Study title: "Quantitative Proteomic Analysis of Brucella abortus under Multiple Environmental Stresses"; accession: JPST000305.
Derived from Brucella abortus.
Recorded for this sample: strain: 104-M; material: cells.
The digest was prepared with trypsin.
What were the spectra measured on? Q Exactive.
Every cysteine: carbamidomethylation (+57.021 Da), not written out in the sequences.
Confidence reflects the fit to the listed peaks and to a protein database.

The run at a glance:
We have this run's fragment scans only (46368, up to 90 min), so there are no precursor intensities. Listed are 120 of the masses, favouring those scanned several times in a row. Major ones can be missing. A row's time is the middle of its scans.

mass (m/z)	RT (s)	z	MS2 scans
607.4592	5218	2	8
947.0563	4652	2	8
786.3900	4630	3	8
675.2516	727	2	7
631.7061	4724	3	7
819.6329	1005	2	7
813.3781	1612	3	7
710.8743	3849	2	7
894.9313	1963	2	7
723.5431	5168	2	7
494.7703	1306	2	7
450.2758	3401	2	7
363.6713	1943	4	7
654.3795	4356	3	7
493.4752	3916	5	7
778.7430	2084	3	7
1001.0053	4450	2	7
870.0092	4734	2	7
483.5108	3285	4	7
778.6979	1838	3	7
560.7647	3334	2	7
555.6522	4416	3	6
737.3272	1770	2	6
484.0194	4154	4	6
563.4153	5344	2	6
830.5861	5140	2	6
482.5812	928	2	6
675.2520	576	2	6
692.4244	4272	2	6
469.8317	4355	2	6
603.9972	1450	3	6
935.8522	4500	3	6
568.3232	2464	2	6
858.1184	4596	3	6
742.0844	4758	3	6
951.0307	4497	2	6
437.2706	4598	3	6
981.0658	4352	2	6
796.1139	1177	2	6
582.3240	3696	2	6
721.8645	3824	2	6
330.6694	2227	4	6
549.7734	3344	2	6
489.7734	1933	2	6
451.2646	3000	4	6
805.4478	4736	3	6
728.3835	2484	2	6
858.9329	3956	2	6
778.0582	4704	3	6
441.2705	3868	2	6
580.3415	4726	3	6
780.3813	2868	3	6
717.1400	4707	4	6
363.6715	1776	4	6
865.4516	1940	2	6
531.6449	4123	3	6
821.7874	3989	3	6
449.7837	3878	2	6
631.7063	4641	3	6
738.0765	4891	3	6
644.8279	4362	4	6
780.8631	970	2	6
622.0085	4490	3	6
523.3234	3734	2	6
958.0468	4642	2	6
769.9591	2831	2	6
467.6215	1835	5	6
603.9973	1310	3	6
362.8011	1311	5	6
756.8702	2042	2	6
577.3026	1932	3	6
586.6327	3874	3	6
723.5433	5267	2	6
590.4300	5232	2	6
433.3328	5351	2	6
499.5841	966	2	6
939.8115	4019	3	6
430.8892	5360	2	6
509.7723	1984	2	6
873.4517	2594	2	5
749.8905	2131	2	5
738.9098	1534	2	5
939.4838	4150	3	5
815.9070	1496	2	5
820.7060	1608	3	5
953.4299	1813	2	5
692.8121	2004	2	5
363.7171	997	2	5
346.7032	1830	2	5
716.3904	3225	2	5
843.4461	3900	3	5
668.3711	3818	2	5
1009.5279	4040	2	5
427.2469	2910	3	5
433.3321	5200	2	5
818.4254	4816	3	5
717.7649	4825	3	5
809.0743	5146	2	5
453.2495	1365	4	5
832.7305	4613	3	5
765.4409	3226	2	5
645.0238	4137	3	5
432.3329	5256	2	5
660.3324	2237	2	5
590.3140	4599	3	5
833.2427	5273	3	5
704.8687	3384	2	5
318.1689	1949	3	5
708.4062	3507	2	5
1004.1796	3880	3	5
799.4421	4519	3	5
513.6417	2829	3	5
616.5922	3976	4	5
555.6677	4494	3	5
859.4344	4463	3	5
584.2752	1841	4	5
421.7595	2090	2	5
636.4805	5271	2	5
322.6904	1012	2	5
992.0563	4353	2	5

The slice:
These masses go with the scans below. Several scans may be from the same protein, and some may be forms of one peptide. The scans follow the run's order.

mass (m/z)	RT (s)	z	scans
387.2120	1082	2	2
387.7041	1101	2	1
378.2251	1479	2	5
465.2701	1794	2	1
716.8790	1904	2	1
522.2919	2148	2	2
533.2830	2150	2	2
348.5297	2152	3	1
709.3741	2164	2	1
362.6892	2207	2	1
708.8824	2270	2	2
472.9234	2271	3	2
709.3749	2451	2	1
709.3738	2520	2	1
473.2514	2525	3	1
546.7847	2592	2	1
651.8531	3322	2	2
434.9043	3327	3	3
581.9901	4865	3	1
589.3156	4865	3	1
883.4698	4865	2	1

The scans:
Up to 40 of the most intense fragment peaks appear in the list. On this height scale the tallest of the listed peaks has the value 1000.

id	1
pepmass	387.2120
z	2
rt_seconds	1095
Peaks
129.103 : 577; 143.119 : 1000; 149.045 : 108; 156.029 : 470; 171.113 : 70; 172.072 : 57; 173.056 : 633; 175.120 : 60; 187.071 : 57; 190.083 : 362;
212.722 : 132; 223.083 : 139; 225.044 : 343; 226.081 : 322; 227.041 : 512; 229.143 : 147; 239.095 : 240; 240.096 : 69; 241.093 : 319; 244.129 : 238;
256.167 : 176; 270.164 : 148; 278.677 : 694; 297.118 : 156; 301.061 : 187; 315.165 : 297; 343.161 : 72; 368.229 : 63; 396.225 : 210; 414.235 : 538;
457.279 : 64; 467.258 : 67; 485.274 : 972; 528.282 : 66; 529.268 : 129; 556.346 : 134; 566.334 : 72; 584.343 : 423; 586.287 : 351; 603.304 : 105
Proposed peptide: GLKDAVNG (prob. 98%)
Protein: DNA-binding protein HU (BruAb1_1111, Q57D32)
Assigned peaks: a2 at 143.12 | b2 at 171.11 | y2-H2O at 172.07 | y2-NH3 at 173.06 | DA internal at 187.07 | y2 at 190.08 | KD internal at 244.13 | KDA internal at 315.17 | y4-NH3 at 343.16 | b4-H2O at 396.23 | b4 at 414.24 | a5 at 457.28 | b5-H2O at 467.26 | b5 at 485.27 | a6 at 556.35 | b6-H2O at 566.33 | b6 at 584.34 | y6-NH3 at 586.29

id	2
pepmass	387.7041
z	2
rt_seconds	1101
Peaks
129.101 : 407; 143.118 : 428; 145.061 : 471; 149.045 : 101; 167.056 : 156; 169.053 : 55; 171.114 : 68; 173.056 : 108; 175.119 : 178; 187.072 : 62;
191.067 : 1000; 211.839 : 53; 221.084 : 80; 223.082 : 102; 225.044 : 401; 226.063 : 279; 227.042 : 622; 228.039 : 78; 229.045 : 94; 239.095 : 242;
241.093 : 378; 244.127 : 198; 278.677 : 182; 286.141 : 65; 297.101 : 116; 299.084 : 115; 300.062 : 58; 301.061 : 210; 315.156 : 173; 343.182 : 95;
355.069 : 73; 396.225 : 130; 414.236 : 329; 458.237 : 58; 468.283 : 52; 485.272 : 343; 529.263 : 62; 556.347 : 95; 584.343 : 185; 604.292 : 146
Against scan 1, the neutral mass is about 0.98 Da heavier. Recurring here: that scan's b2, b4, b5 and b6. Moved by the same mass: scan 1's y2 to 191.07.
Proposed peptide: GLKDAVN[Deamidated]G (prob. 95%)
Protein: DNA-binding protein HU (BruAb1_1111, Q57D32)
Assigned peaks: a2 at 143.12 | b2 at 171.11 | y2-H2O at 173.06 | y2 at 191.07 | DAV internal at 286.14 | b4-H2O at 396.23 | b4 at 414.24 | b5 at 485.27 | a6 at 556.35 | b6 at 584.34 | y6 at 604.29

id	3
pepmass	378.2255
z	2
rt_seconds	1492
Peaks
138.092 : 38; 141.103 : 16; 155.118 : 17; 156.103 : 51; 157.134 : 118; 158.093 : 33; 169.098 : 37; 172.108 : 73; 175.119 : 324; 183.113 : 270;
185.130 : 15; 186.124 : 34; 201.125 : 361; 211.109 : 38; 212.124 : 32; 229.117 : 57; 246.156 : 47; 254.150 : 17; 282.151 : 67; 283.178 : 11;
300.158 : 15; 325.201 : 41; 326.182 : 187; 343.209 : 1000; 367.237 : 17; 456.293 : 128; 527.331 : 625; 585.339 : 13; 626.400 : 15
Proposed peptide: EVAIPAR (prob. 99%)
Protein: DNA-binding protein HU (BruAb1_1111, Q57D32)
Assigned peaks: PA-CO internal at 141.10 | AI-CO internal at 157.13 | y1-NH3 at 158.09 | PA internal at 169.10 | y1 at 175.12 | AI internal at 185.13 | a2 at 201.13 | b2-H2O at 211.11 | b2 at 229.12 | y2 at 246.16 | b3 at 300.16 | y3-H2O at 325.20 | y3-NH3 at 326.18 | y3 at 343.21 | y4 at 456.29 | y5 at 527.33 | y6 at 626.40

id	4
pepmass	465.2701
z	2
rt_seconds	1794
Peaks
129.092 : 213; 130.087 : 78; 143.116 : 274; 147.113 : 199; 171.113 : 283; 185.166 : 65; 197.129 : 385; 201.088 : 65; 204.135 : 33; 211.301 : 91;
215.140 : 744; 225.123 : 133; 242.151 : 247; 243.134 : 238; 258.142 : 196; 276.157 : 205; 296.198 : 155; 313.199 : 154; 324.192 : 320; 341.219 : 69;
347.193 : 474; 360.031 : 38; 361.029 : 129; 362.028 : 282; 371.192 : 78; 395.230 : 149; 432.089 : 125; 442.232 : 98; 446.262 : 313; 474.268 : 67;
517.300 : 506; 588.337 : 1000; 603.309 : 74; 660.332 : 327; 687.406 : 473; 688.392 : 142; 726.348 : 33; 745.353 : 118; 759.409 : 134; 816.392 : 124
Proposed peptide: ELVAAVAEK (prob. 99%)
Protein: DNA-binding protein HU (BruAb1_1111, Q57D32)
Assigned peaks: y1-NH3 at 130.09 | y1 at 147.11 | VA internal at 171.11 | AE internal at 201.09 | a2 at 215.14 | b2-H2O at 225.12 | VAA internal at 242.15 | b2 at 243.13 | y2-H2O at 258.14 | y2 at 276.16 | b3-H2O at 324.19 | VAAV internal at 341.22 | y3 at 347.19 | AVAE internal at 371.19 | b4-H2O at 395.23 | y4 at 446.26 | y5 at 517.30 | y6 at 588.34 | y7 at 687.41

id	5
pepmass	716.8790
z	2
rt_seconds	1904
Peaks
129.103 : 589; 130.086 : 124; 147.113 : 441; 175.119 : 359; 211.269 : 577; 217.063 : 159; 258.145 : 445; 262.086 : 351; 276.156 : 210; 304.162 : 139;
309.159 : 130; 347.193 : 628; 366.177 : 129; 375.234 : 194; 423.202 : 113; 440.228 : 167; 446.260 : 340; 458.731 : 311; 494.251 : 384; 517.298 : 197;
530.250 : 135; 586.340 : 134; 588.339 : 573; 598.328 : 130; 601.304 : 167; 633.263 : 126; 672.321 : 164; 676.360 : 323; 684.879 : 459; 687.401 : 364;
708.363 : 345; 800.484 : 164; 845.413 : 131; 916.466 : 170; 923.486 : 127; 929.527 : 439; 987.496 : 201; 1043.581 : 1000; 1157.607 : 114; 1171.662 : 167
Against scan 4, this peptide measures about 503.22 Da heavier. Recurring here: that scan's y1, y2, y3, y4, y5, y6 and y7.
Proposed peptide: M[Oxidation]NKNELVAAVAEK (prob. 99%)
Protein: DNA-binding protein HU (BruAb1_1111, Q57D32)
Assigned peaks: y1-H2O at 129.10 | y1-NH3 at 130.09 | y1 at 147.11 | y2-H2O at 258.15 | b2 at 262.09 | y2 at 276.16 | y3 at 347.19 | b4-CH4SO at 440.23 | y4 at 446.26 | b8++ at 458.73 | b9++ at 494.25 | y5 at 517.30 | y11++ at 586.34 | y6 at 588.34 | b5 at 633.26 | p-CH4SO++ at 684.88 | y7 at 687.40 | p-NH3++ at 708.36 | y8 at 800.48 | b7 at 845.41 | b8 at 916.47 | y9 at 929.53 | b9 at 987.50 | y10 at 1043.58 | b11 at 1157.61 | y11 at 1171.66

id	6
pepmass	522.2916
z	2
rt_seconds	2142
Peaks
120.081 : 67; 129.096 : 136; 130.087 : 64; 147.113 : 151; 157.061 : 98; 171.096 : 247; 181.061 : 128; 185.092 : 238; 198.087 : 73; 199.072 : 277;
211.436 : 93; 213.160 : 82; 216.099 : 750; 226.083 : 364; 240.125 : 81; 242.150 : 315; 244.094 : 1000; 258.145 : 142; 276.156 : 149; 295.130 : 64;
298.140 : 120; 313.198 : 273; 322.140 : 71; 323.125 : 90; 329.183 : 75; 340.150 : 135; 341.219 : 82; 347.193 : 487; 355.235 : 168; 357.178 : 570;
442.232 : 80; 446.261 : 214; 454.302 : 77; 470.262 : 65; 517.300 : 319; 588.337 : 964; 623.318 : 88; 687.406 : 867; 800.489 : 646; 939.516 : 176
Against scan 4, the neutral mass is about 114.04 Da heavier. Recurring here: that scan's y1, y2, y3, y4, y5, y6 and y7. Moved by the same mass: scan 4's b2 to 357.18 (b3 here).
Proposed peptide: NELVAAVAEK (prob. 99%)
Protein: DNA-binding protein HU (BruAb1_1111, Q57D32)
Assigned peaks: y1-NH3 at 130.09 | y1 at 147.11 | LV internal at 213.16 | a2 at 216.10 | b2-H2O at 226.08 | VAA internal at 242.15 | b2 at 244.09 | y2-H2O at 258.15 | y2 at 276.16 | a3 at 329.18 | b3-NH3 at 340.15 | VAAV internal at 341.22 | y3 at 347.19 | LVAA internal at 355.24 | b3 at 357.18 | y4 at 446.26 | y5 at 517.30 | y6 at 588.34 | y7 at 687.41 | y8 at 800.49

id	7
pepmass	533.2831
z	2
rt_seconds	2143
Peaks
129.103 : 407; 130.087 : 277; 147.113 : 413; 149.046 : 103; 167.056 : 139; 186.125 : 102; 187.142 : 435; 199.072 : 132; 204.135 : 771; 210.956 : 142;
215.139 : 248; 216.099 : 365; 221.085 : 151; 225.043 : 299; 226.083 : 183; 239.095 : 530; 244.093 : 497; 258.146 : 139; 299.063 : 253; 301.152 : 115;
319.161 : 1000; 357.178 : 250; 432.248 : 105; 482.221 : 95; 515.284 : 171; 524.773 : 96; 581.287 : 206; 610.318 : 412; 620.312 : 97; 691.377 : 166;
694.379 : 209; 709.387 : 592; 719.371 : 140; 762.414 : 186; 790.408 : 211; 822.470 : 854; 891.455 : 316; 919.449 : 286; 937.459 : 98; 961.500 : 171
Proposed peptide: no confident match

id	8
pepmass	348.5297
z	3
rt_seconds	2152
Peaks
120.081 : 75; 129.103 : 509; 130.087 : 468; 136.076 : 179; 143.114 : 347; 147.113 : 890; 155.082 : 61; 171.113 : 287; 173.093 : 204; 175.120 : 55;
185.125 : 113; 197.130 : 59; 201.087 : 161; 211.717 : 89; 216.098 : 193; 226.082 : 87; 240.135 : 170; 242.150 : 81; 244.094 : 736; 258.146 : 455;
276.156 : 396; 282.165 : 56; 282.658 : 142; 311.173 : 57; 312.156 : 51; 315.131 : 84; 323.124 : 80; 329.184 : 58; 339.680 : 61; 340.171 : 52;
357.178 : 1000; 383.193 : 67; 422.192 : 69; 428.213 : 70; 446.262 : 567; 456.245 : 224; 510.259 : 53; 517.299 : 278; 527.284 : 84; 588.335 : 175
Same neutral mass as scan 6, in a different charge state and at about the same time. Recurring here: that scan's b2, b3, y1, y2, y4, y5 and y6.
Proposed peptide: NELVAAVAEK (prob. 99%)
Protein: DNA-binding protein HU (BruAb1_1111, Q57D32)
Assigned peaks: y1-H2O at 129.10 | y1-NH3 at 130.09 | y1 at 147.11 | VA internal at 171.11 | AE-CO internal at 173.09 | AE internal at 201.09 | a2 at 216.10 | b2-H2O at 226.08 | VAA internal at 242.15 | b2 at 244.09 | y2-H2O at 258.15 | y2 at 276.16 | a3 at 329.18 | b3 at 357.18 | y4 at 446.26 | b4 at 456.25 | b5-NH3 at 510.26 | y5 at 517.30 | b5 at 527.28 | y6 at 588.34

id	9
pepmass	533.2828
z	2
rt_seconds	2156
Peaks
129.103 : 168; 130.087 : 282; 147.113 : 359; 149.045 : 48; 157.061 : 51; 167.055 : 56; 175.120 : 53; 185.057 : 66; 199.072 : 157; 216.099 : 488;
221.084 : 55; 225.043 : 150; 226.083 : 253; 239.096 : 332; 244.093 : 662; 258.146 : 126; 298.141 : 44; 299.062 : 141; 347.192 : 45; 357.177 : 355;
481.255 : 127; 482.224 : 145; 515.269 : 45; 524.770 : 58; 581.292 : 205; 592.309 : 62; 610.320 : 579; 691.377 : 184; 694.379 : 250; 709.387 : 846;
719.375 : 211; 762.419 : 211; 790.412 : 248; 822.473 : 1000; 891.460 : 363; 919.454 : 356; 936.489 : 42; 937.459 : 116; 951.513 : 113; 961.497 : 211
Proposed peptide: no confident match

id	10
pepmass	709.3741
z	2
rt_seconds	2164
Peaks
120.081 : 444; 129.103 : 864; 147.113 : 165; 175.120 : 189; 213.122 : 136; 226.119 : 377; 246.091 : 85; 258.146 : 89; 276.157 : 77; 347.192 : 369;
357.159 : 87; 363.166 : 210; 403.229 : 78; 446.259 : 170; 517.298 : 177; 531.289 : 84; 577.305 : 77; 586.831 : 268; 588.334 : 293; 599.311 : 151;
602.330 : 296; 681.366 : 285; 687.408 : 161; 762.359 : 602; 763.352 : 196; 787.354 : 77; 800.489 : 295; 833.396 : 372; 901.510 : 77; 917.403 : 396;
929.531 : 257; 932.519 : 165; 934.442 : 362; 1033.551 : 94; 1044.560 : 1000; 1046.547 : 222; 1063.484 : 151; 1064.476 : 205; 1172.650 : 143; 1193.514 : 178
Relative to scan 5, this peptide measures about 15.01 Da lighter. Recurring here: scan 5's y2, y3, y4, y5, y6, y7, y8 and y9.
Proposed peptide: MNKN[Deamidated]ELVAAVAEK (prob. 99%)
Protein: DNA-binding protein HU (BruAb1_1111, Q57D32)
Assigned peaks: y1-H2O at 129.10 | y1 at 147.11 | b2 at 246.09 | y2-H2O at 258.15 | y2 at 276.16 | y3 at 347.19 | b3-NH3 at 357.16 | y4 at 446.26 | y5 at 517.30 | y11++ at 586.83 | y6 at 588.33 | y7 at 687.41 | y8 at 800.49 | y9 at 929.53 | y10 at 1044.56 | y11 at 1172.65

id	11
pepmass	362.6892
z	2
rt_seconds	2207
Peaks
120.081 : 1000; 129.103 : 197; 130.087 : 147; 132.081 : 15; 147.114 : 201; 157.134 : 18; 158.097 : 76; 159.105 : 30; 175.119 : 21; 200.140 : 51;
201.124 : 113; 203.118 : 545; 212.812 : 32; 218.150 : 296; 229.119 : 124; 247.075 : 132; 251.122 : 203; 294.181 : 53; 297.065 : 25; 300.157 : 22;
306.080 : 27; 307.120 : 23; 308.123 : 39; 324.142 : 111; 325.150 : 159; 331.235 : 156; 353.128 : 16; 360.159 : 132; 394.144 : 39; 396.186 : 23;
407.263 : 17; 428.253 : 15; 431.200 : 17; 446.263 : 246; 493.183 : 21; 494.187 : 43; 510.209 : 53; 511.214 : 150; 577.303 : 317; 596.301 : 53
Proposed peptide: not identified

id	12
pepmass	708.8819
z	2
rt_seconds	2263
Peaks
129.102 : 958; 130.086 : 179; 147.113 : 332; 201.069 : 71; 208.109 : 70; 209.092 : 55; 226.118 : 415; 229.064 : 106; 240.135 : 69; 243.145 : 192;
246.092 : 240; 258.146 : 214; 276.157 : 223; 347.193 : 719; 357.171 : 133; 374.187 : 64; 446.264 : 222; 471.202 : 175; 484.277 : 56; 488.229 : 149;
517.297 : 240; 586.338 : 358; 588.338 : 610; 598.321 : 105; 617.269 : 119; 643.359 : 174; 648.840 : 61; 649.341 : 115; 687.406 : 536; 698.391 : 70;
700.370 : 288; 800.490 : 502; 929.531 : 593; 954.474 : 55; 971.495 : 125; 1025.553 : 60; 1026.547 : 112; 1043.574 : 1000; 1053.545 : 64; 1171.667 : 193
Relative to scan 10, this peptide measures about 0.98 Da lighter. The peaks in common include that scan's y2, y3, y4, y5, y6, y7, y8 and y9. Moved by the same mass, divided by the ion's charge: that scan's y10 to 1043.57, y11 to 1171.67, y11++ to 586.34.
Proposed peptide: MNKNELVAAVAEK (prob. 99%)
Protein: DNA-binding protein HU (BruAb1_1111, Q57D32)
Assigned peaks: y1-H2O at 129.10 | y1-NH3 at 130.09 | y1 at 147.11 | b2-NH3 at 229.06 | NK internal at 243.15 | b2 at 246.09 | y2-H2O at 258.15 | y2 at 276.16 | y3 at 347.19 | b6-NH3++ at 357.17 | b3 at 374.19 | y4 at 446.26 | b4-NH3 at 471.20 | b4 at 488.23 | y5 at 517.30 | y11++ at 586.34 | y6 at 588.34 | b5 at 617.27 | y12++ at 643.36 | y7 at 687.41 | p-NH3++ at 700.37 | y8 at 800.49 | y9 at 929.53 | b9-NH3 at 954.47 | b9 at 971.50 | y10-H2O at 1025.55 | y10-NH3 at 1026.55 | y10 at 1043.57 | b10-NH3 at 1053.55 | y11 at 1171.67

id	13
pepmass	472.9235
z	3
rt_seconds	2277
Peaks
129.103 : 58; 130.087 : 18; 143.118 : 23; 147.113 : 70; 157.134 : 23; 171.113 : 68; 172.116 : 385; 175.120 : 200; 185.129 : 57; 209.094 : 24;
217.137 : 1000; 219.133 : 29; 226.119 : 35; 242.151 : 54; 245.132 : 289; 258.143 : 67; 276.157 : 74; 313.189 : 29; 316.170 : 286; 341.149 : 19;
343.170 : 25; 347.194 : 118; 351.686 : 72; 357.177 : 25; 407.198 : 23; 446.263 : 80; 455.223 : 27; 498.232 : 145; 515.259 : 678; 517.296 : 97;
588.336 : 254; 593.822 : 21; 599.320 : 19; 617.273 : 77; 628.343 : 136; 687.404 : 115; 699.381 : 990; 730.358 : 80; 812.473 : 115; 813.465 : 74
Same neutral mass as scan 12, at another charge and at about the same time. Shared peaks include that scan's b5, y1, y2, y3, y4, y5, y6 and y7.
Proposed peptide: MNKNELVAAVAEK (prob. 99%)
Protein: DNA-binding protein HU (BruAb1_1111, Q57D32)
Assigned peaks: y1-H2O at 129.10 | y1-NH3 at 130.09 | y1 at 147.11 | y2-H2O at 258.14 | y2 at 276.16 | y3 at 347.19 | y4 at 446.26 | y5 at 517.30 | y6 at 588.34 | b5 at 617.27 | y7 at 687.40 | b6 at 730.36
Apparently also in the isolation window: MIALPQDR, 2+, precursor 472.26. Ions: y1 at 175.12 | b2 at 245.13 | b3 at 316.17 | y4 at 515.26 | y5 at 628.34 | y6 at 699.38

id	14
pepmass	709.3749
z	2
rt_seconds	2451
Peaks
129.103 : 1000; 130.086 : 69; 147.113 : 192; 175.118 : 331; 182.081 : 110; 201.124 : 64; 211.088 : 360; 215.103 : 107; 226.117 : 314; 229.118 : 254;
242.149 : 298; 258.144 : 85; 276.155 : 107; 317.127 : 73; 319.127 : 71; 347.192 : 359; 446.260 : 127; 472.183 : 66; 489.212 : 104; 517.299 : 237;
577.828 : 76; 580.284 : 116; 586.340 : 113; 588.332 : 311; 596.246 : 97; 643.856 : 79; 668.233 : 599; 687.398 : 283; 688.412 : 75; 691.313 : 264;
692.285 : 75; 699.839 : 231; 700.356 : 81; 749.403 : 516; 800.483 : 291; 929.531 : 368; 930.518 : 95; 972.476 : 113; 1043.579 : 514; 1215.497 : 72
Same precursor as scan 10, but 5 min later. A modification may sit on another residue here, which would move the fragments between the two sites. Recurring here: scan 10's y2, y3, y4, y5, y6, y7, y8 and y9.
Proposed peptide: MN[Deamidated]KNELVAAVAEK (prob. 98%)
Protein: DNA-binding protein HU (BruAb1_1111, Q57D32)
Assigned peaks: y1-H2O at 129.10 | y1-NH3 at 130.09 | y1 at 147.11 | VAA internal at 242.15 | y2-H2O at 258.14 | y2 at 276.16 | y3 at 347.19 | y4 at 446.26 | b4-NH3 at 472.18 | b4 at 489.21 | y5 at 517.30 | y11-NH3++ at 577.83 | y11++ at 586.34 | y6 at 588.33 | y12++ at 643.86 | y7 at 687.40 | p-H2O++ at 700.36 | y8 at 800.48 | y9 at 929.53 | b9 at 972.48 | y10 at 1043.58

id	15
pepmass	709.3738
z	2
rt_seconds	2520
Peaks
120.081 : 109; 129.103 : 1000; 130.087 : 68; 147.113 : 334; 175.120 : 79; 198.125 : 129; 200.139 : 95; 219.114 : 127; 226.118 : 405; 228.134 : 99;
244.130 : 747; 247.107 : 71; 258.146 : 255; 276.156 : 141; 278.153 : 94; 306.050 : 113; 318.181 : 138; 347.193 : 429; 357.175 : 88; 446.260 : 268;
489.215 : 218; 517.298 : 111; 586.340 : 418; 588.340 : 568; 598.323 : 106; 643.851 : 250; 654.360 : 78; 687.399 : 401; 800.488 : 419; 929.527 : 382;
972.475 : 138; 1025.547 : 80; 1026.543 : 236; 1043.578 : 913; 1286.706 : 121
Same precursor as scan 10, but 6 min later. A modification may sit on another residue here, which would move the fragments between the two sites. Recurring here: that scan's y2, y3, y4, y5, y6, y7, y8 and y9.
Proposed peptide: MN[Deamidated]KNELVAAVAEK (prob. 99%)
Protein: DNA-binding protein HU (BruAb1_1111, Q57D32)
Assigned peaks: y1-H2O at 129.10 | y1-NH3 at 130.09 | y1 at 147.11 | N[Deamidated]K internal at 244.13 | y2-H2O at 258.15 | y2 at 276.16 | y3 at 347.19 | NEL internal at 357.18 | y4 at 446.26 | b4 at 489.22 | y5 at 517.30 | y11++ at 586.34 | y6 at 588.34 | y12++ at 643.85 | y7 at 687.40 | y8 at 800.49 | y9 at 929.53 | b9 at 972.48 | y10-H2O at 1025.55 | y10-NH3 at 1026.54 | y10 at 1043.58 | y12 at 1286.71

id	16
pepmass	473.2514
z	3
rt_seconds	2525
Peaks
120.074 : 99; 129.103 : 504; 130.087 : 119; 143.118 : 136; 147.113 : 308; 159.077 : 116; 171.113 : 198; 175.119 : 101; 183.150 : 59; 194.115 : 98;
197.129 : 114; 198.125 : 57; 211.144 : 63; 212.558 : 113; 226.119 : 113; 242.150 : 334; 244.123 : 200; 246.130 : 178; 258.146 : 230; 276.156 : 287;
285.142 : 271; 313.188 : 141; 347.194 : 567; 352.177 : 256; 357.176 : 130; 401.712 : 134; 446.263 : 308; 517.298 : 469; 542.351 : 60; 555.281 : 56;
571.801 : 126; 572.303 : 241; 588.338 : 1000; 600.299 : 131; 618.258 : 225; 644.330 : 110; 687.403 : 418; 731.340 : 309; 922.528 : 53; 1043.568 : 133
The same neutral mass as scan 15, at another charge and at about the same time. Recurring here: scan 15's y1, y2, y3, y4, y5, y6, y7 and y10.
Proposed peptide: MN[Deamidated]KNELVAAVAEK (prob. 75%); else MNKN[Deamidated]ELVAAVAEK (prob. 20%)
Protein: DNA-binding protein HU (BruAb1_1111, Q57D32)
Assigned peaks (first sequence): y1-H2O at 129.10 | y1-NH3 at 130.09 | VA-CO internal at 143.12 | y1 at 147.11 | VA internal at 171.11 | VAA internal at 242.15 | y2-H2O at 258.15 | y2 at 276.16 | AAVA internal at 313.19 | y3 at 347.19 | NEL internal at 357.18 | y4 at 446.26 | y5 at 517.30 | b11++ at 571.80 | y6 at 588.34 | b5 at 618.26 | y7 at 687.40 | b6 at 731.34 | y10 at 1043.57

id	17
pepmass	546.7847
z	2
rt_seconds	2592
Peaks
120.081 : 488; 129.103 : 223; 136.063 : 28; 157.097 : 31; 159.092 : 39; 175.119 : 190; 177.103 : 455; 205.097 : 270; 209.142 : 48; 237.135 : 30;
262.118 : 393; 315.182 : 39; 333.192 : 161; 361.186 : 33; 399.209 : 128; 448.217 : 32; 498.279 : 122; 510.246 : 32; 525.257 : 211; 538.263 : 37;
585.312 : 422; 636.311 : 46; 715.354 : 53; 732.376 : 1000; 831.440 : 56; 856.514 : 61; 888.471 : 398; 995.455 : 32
Proposed peptide: GFGVFSVSHR (prob. 99%)
Protein: DNA-binding protein HU (BruAb1_1111, Q57D32)
Assigned peaks: F immonium at 120.08 | GV-CO internal at 129.10 | GV internal at 157.10 | y1 at 175.12 | a2 at 177.10 | b2 at 205.10 | b3 at 262.12 | a4 at 333.19 | b4 at 361.19 | y3 at 399.21 | y4 at 498.28 | p-NH3++ at 538.26 | y5 at 585.31 | y6-NH3 at 715.35 | y6 at 732.38 | y7 at 831.44 | y8 at 888.47

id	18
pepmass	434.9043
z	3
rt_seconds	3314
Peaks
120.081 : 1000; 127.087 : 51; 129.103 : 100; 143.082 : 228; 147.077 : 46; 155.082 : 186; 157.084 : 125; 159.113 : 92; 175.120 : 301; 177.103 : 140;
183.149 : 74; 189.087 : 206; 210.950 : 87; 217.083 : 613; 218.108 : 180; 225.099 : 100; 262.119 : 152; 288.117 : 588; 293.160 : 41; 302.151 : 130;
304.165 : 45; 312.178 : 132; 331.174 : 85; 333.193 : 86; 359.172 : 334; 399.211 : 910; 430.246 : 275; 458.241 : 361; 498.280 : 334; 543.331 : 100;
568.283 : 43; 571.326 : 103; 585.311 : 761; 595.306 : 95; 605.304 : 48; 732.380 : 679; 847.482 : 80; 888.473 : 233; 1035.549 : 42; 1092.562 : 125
Relative to scan 17, this peptide measures about 210.14 Da heavier. Shared peaks include scan 17's y1, y3, y4, y5, y6 and y8. Shifted by that mass: that scan's b4 to 571.33 (b6 here).
Proposed peptide: LPGFGVFSVSHR (prob. 99%)
Protein: DNA-binding protein HU (BruAb1_1111, Q57D32)
Assigned peaks: F immonium at 120.08 | PG-CO internal at 127.09 | PG internal at 155.08 | y1 at 175.12 | a2 at 183.15 | SH internal at 225.10 | GFG internal at 262.12 | y5++ at 293.16 | PGF internal at 302.15 | FGV internal at 304.17 | y2 at 312.18 | PGFG internal at 359.17 | y3 at 399.21 | PGFGV internal at 458.24 | y4 at 498.28 | a6 at 543.33 | y5-NH3 at 568.28 | b6 at 571.33 | y5 at 585.31 | y11++ at 595.31 | y6 at 732.38 | y8 at 888.47 | y9 at 1035.55 | y10 at 1092.56

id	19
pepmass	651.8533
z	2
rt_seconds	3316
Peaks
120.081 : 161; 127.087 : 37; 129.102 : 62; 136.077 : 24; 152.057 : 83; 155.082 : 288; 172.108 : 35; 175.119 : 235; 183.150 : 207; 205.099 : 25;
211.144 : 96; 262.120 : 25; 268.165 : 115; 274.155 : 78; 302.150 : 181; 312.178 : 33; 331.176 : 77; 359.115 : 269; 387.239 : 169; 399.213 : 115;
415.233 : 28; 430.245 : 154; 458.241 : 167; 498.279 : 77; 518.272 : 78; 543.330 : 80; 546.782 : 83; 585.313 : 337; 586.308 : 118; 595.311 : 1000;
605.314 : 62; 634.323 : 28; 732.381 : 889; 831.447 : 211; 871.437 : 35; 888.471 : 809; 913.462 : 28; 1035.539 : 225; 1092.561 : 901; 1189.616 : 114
Same neutral mass as scan 18, at another charge and at about the same time. The peaks in common include that scan's y3, y4, y5, y6, y8, y9, y10 and y11++.
Proposed peptide: LPGFGVFSVSHR (prob. 99%)
Protein: DNA-binding protein HU (BruAb1_1111, Q57D32)
Assigned peaks: F immonium at 120.08 | PG-CO internal at 127.09 | PG internal at 155.08 | y1 at 175.12 | a2 at 183.15 | GF internal at 205.10 | b2 at 211.14 | GFG internal at 262.12 | b3 at 268.17 | PGF internal at 302.15 | y2 at 312.18 | a4 at 387.24 | y3 at 399.21 | b4 at 415.23 | PGFGV internal at 458.24 | y4 at 498.28 | y9++ at 518.27 | y10++ at 546.78 | y5 at 585.31 | y11-H2O++ at 586.31 | y11++ at 595.31 | PGFGVF internal at 605.31 | y6 at 732.38 | y7 at 831.45 | y8-NH3 at 871.44 | y8 at 888.47 | y9 at 1035.54 | y10 at 1092.56 | y11 at 1189.62

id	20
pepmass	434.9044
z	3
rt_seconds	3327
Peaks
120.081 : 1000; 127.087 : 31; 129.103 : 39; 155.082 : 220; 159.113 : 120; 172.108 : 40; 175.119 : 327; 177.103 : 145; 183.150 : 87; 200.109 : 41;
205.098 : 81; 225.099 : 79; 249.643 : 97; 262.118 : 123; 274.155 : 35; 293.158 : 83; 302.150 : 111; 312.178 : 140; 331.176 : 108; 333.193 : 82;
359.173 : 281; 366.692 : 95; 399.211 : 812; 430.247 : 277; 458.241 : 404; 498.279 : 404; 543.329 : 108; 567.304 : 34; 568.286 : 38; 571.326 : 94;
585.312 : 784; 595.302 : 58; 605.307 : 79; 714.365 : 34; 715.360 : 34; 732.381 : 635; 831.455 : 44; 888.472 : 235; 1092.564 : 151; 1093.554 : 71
The same precursor as scan 18 and at about the same time. Recurring here: scan 18's y2, y3, y4, y5, y5++, y6, y8 and y10.
Proposed peptide: LPGFGVFSVSHR (prob. 99%)
Protein: DNA-binding protein HU (BruAb1_1111, Q57D32)
Assigned peaks: F immonium at 120.08 | PG-CO internal at 127.09 | PG internal at 155.08 | y1 at 175.12 | GF-CO internal at 177.10 | a2 at 183.15 | y3++ at 200.11 | GF internal at 205.10 | SH internal at 225.10 | y4++ at 249.64 | GFG internal at 262.12 | y5++ at 293.16 | PGF internal at 302.15 | y2 at 312.18 | PGFG internal at 359.17 | y6++ at 366.69 | y3 at 399.21 | PGFGV internal at 458.24 | y4 at 498.28 | a6 at 543.33 | y5-H2O at 567.30 | y5-NH3 at 568.29 | b6 at 571.33 | y5 at 585.31 | PGFGVF internal at 605.31 | y6-H2O at 714.37 | y6-NH3 at 715.36 | y6 at 732.38 | y7 at 831.46 | y8 at 888.47 | y10 at 1092.56

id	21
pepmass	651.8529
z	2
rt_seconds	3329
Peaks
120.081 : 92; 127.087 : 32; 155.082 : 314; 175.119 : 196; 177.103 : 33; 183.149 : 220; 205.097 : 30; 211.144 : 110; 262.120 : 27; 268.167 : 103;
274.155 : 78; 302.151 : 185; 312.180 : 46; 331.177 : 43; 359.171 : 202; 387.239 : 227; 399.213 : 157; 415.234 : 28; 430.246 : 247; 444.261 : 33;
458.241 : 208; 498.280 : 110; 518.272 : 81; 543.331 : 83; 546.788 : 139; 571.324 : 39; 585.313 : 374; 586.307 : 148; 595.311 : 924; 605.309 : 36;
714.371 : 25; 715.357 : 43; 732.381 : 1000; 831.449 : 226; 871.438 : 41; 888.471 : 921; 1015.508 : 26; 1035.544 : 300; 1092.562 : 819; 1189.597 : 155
Same neutral mass as scan 20, at another charge and at about the same time. The peaks in common include that scan's y2, y3, y4, y5, y6, y7, y8 and y10.
Proposed peptide: LPGFGVFSVSHR (prob. 99%)
Protein: DNA-binding protein HU (BruAb1_1111, Q57D32)
Assigned peaks: F immonium at 120.08 | PG-CO internal at 127.09 | PG internal at 155.08 | y1 at 175.12 | GF-CO internal at 177.10 | a2 at 183.15 | GF internal at 205.10 | b2 at 211.14 | GFG internal at 262.12 | b3 at 268.17 | PGF internal at 302.15 | y2 at 312.18 | PGFG internal at 359.17 | a4 at 387.24 | y3 at 399.21 | b4 at 415.23 | PGFGV internal at 458.24 | y4 at 498.28 | y9++ at 518.27 | a6 at 543.33 | y10++ at 546.79 | b6 at 571.32 | y5 at 585.31 | y11-H2O++ at 586.31 | y11++ at 595.31 | PGFGVF internal at 605.31 | y6-H2O at 714.37 | y6-NH3 at 715.36 | y6 at 732.38 | y7 at 831.45 | y8-NH3 at 871.44 | y8 at 888.47 | y9 at 1035.54 | y10 at 1092.56

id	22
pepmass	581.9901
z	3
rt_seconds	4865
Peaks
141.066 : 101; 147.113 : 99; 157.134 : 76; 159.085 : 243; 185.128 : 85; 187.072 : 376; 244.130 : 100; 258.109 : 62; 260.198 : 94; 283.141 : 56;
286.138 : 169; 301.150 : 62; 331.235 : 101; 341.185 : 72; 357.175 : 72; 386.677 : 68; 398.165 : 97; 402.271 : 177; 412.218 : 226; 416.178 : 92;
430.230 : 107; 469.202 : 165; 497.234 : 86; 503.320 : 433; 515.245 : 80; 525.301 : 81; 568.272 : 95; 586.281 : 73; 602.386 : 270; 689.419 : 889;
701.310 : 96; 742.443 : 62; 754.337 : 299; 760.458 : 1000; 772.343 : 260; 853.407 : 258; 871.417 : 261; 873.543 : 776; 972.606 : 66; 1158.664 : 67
Proposed peptide: ADAGTAVDAVLASVTAALK (prob. 99%)
Protein: DNA-binding protein HU (BruAb1_1111, Q57D32)
Assigned peaks: y1 at 147.11 | LA-CO internal at 157.13 | LA internal at 185.13 | b2 at 187.07 | TAA internal at 244.13 | b3 at 258.11 | y2 at 260.20 | AVD internal at 286.14 | AGTA internal at 301.15 | y3 at 331.24 | AVDA internal at 357.18 | b5-H2O at 398.17 | y4 at 402.27 | b5 at 416.18 | b6-H2O at 469.20 | y5 at 503.32 | b7-H2O at 568.27 | b7 at 586.28 | y6 at 602.39 | y7 at 689.42 | b8 at 701.31 | y8-H2O at 742.44 | b9-H2O at 754.34 | y8 at 760.46 | b9 at 772.34 | b10-H2O at 853.41 | b10 at 871.42 | y9 at 873.54 | y10 at 972.61 | y12 at 1158.66

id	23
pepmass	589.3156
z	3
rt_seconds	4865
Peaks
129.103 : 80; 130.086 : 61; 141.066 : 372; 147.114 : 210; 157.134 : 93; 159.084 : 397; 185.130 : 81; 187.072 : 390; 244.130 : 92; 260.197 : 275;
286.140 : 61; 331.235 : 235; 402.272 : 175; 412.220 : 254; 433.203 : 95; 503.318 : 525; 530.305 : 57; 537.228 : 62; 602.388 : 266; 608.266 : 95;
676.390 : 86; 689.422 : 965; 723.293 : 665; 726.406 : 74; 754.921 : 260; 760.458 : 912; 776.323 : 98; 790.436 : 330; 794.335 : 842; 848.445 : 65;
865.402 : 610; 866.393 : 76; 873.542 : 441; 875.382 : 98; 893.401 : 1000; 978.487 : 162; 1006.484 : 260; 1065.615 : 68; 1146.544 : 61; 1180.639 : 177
Compared with scan 22, this peptide measures about 21.98 Da heavier. Recurring here: that scan's y2, y3, y4, y5, y6, y7, y8 and y9. Moved by the same mass: scan 22's b8 to 723.29, b9 to 794.34, b10 to 893.40.
Proposed peptide: ADAGTAVDAVLASVTAALK with a sodium ion in place of a proton (+21.982 Da); the site is not settled (prob. 90%)
Protein: DNA-binding protein HU (BruAb1_1111, Q57D32)
Assigned peaks: y1-H2O at 129.10 | y1-NH3 at 130.09 | y1 at 147.11 | LA-CO internal at 157.13 | LA internal at 185.13 | b2 at 187.07 | TAA internal at 244.13 | y2 at 260.20 | y3 at 331.24 | y4 at 402.27 | y5 at 503.32 | y6 at 602.39 | y7 at 689.42 | b8 at 723.29 | y15++ at 726.41 | y16++ at 754.92 | y8 at 760.46 | b9-H2O at 776.32 | y17++ at 790.44 | b9 at 794.34 | a10 at 865.40 | y9 at 873.54 | b10-H2O at 875.38 | b10 at 893.40 | a11 at 978.49 | b11 at 1006.48 | b13-H2O at 1146.54

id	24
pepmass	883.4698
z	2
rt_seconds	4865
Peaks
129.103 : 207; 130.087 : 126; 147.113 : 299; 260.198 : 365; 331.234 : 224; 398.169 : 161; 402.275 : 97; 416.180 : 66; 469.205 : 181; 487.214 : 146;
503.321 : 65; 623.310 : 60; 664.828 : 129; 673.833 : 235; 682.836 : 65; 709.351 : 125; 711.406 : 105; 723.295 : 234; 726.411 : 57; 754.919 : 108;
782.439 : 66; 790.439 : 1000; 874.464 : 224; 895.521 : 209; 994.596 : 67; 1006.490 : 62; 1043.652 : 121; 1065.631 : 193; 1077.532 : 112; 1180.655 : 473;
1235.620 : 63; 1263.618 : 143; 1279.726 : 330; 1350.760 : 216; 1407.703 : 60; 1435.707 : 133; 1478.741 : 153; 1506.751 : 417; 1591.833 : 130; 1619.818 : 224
The same neutral mass as scan 23, at another charge and at about the same time. Shared peaks include that scan's y1, y2, y3, y4, y5, y15++, y16++ and y17++.
Proposed peptide: ADAGTAVDAVLASVTAALK + a sodium ion in place of a proton (+21.982 Da) (site open) (prob. 90%)
Protein: DNA-binding protein HU (BruAb1_1111, Q57D32)
Assigned peaks: y1-H2O at 129.10 | y1-NH3 at 130.09 | y1 at 147.11 | y2 at 260.20 | y3 at 331.23 | b5-H2O at 398.17 | y4 at 402.28 | b5 at 416.18 | b6-H2O at 469.21 | b6 at 487.21 | y5 at 503.32 | b8 at 723.30 | y15++ at 726.41 | y16++ at 754.92 | y17++ at 790.44 | p-H2O++ at 874.46 | b11 at 1006.49 | y11 at 1043.65 | b12 at 1077.53 | y12 at 1180.66 | b14 at 1263.62 | y13 at 1279.73 | y14 at 1350.76 | b16 at 1435.71 | b17 at 1506.75 | a18 at 1591.83 | b18 at 1619.82

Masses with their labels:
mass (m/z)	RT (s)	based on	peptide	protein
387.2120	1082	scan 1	GLKDAVNG	DNA-binding protein HU (Q57D32)
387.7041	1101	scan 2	GLKDAVN[Deamidated]G	DNA-binding protein HU (Q57D32)
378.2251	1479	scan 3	EVAIPAR	DNA-binding protein HU (Q57D32)
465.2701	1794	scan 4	ELVAAVAEK	DNA-binding protein HU (Q57D32)
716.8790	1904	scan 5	M[Oxidation]NKNELVAAVAEK	DNA-binding protein HU (Q57D32)
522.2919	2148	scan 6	NELVAAVAEK	DNA-binding protein HU (Q57D32)
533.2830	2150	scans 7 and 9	unlabelled	-
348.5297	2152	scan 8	NELVAAVAEK	DNA-binding protein HU (Q57D32)
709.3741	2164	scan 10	MNKN[Deamidated]ELVAAVAEK	DNA-binding protein HU (Q57D32)
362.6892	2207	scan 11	unlabelled	-
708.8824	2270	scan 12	MNKNELVAAVAEK	DNA-binding protein HU (Q57D32)
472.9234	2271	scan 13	MNKNELVAAVAEK	DNA-binding protein HU (Q57D32)
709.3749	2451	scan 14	MN[Deamidated]KNELVAAVAEK	DNA-binding protein HU (Q57D32)
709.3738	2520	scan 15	MN[Deamidated]KNELVAAVAEK	DNA-binding protein HU (Q57D32)
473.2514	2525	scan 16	MN[Deamidated]KNELVAAVAEK (site uncertain)	DNA-binding protein HU (Q57D32)
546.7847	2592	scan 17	GFGVFSVSHR	DNA-binding protein HU (Q57D32)
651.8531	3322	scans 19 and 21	LPGFGVFSVSHR	DNA-binding protein HU (Q57D32)
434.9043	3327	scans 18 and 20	LPGFGVFSVSHR	DNA-binding protein HU (Q57D32)
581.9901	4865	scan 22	ADAGTAVDAVLASVTAALK	DNA-binding protein HU (Q57D32)
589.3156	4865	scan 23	ADAGTAVDAVLASVTAALK and a sodium ion in place of a proton (+21.982 Da), position not fixed by the fragments	DNA-binding protein HU (Q57D32)
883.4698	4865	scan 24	ADAGTAVDAVLASVTAALK and a sodium ion in place of a proton (+21.982 Da), position not fixed by the fragments	DNA-binding protein HU (Q57D32)

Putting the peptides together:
- Scans 1, 2, 3, 4, 5, 6, 8, 10, 12, 13, 14, 15, 16, 17, 18, 19, 20, 21, 22, 23 and 24: 8 peptides of DNA-binding protein HU (BruAb1_1111, Q57D32). These scans cover residues 1-13, 19-37, 44-55, 68-74 and 84-91 of its 91 residues.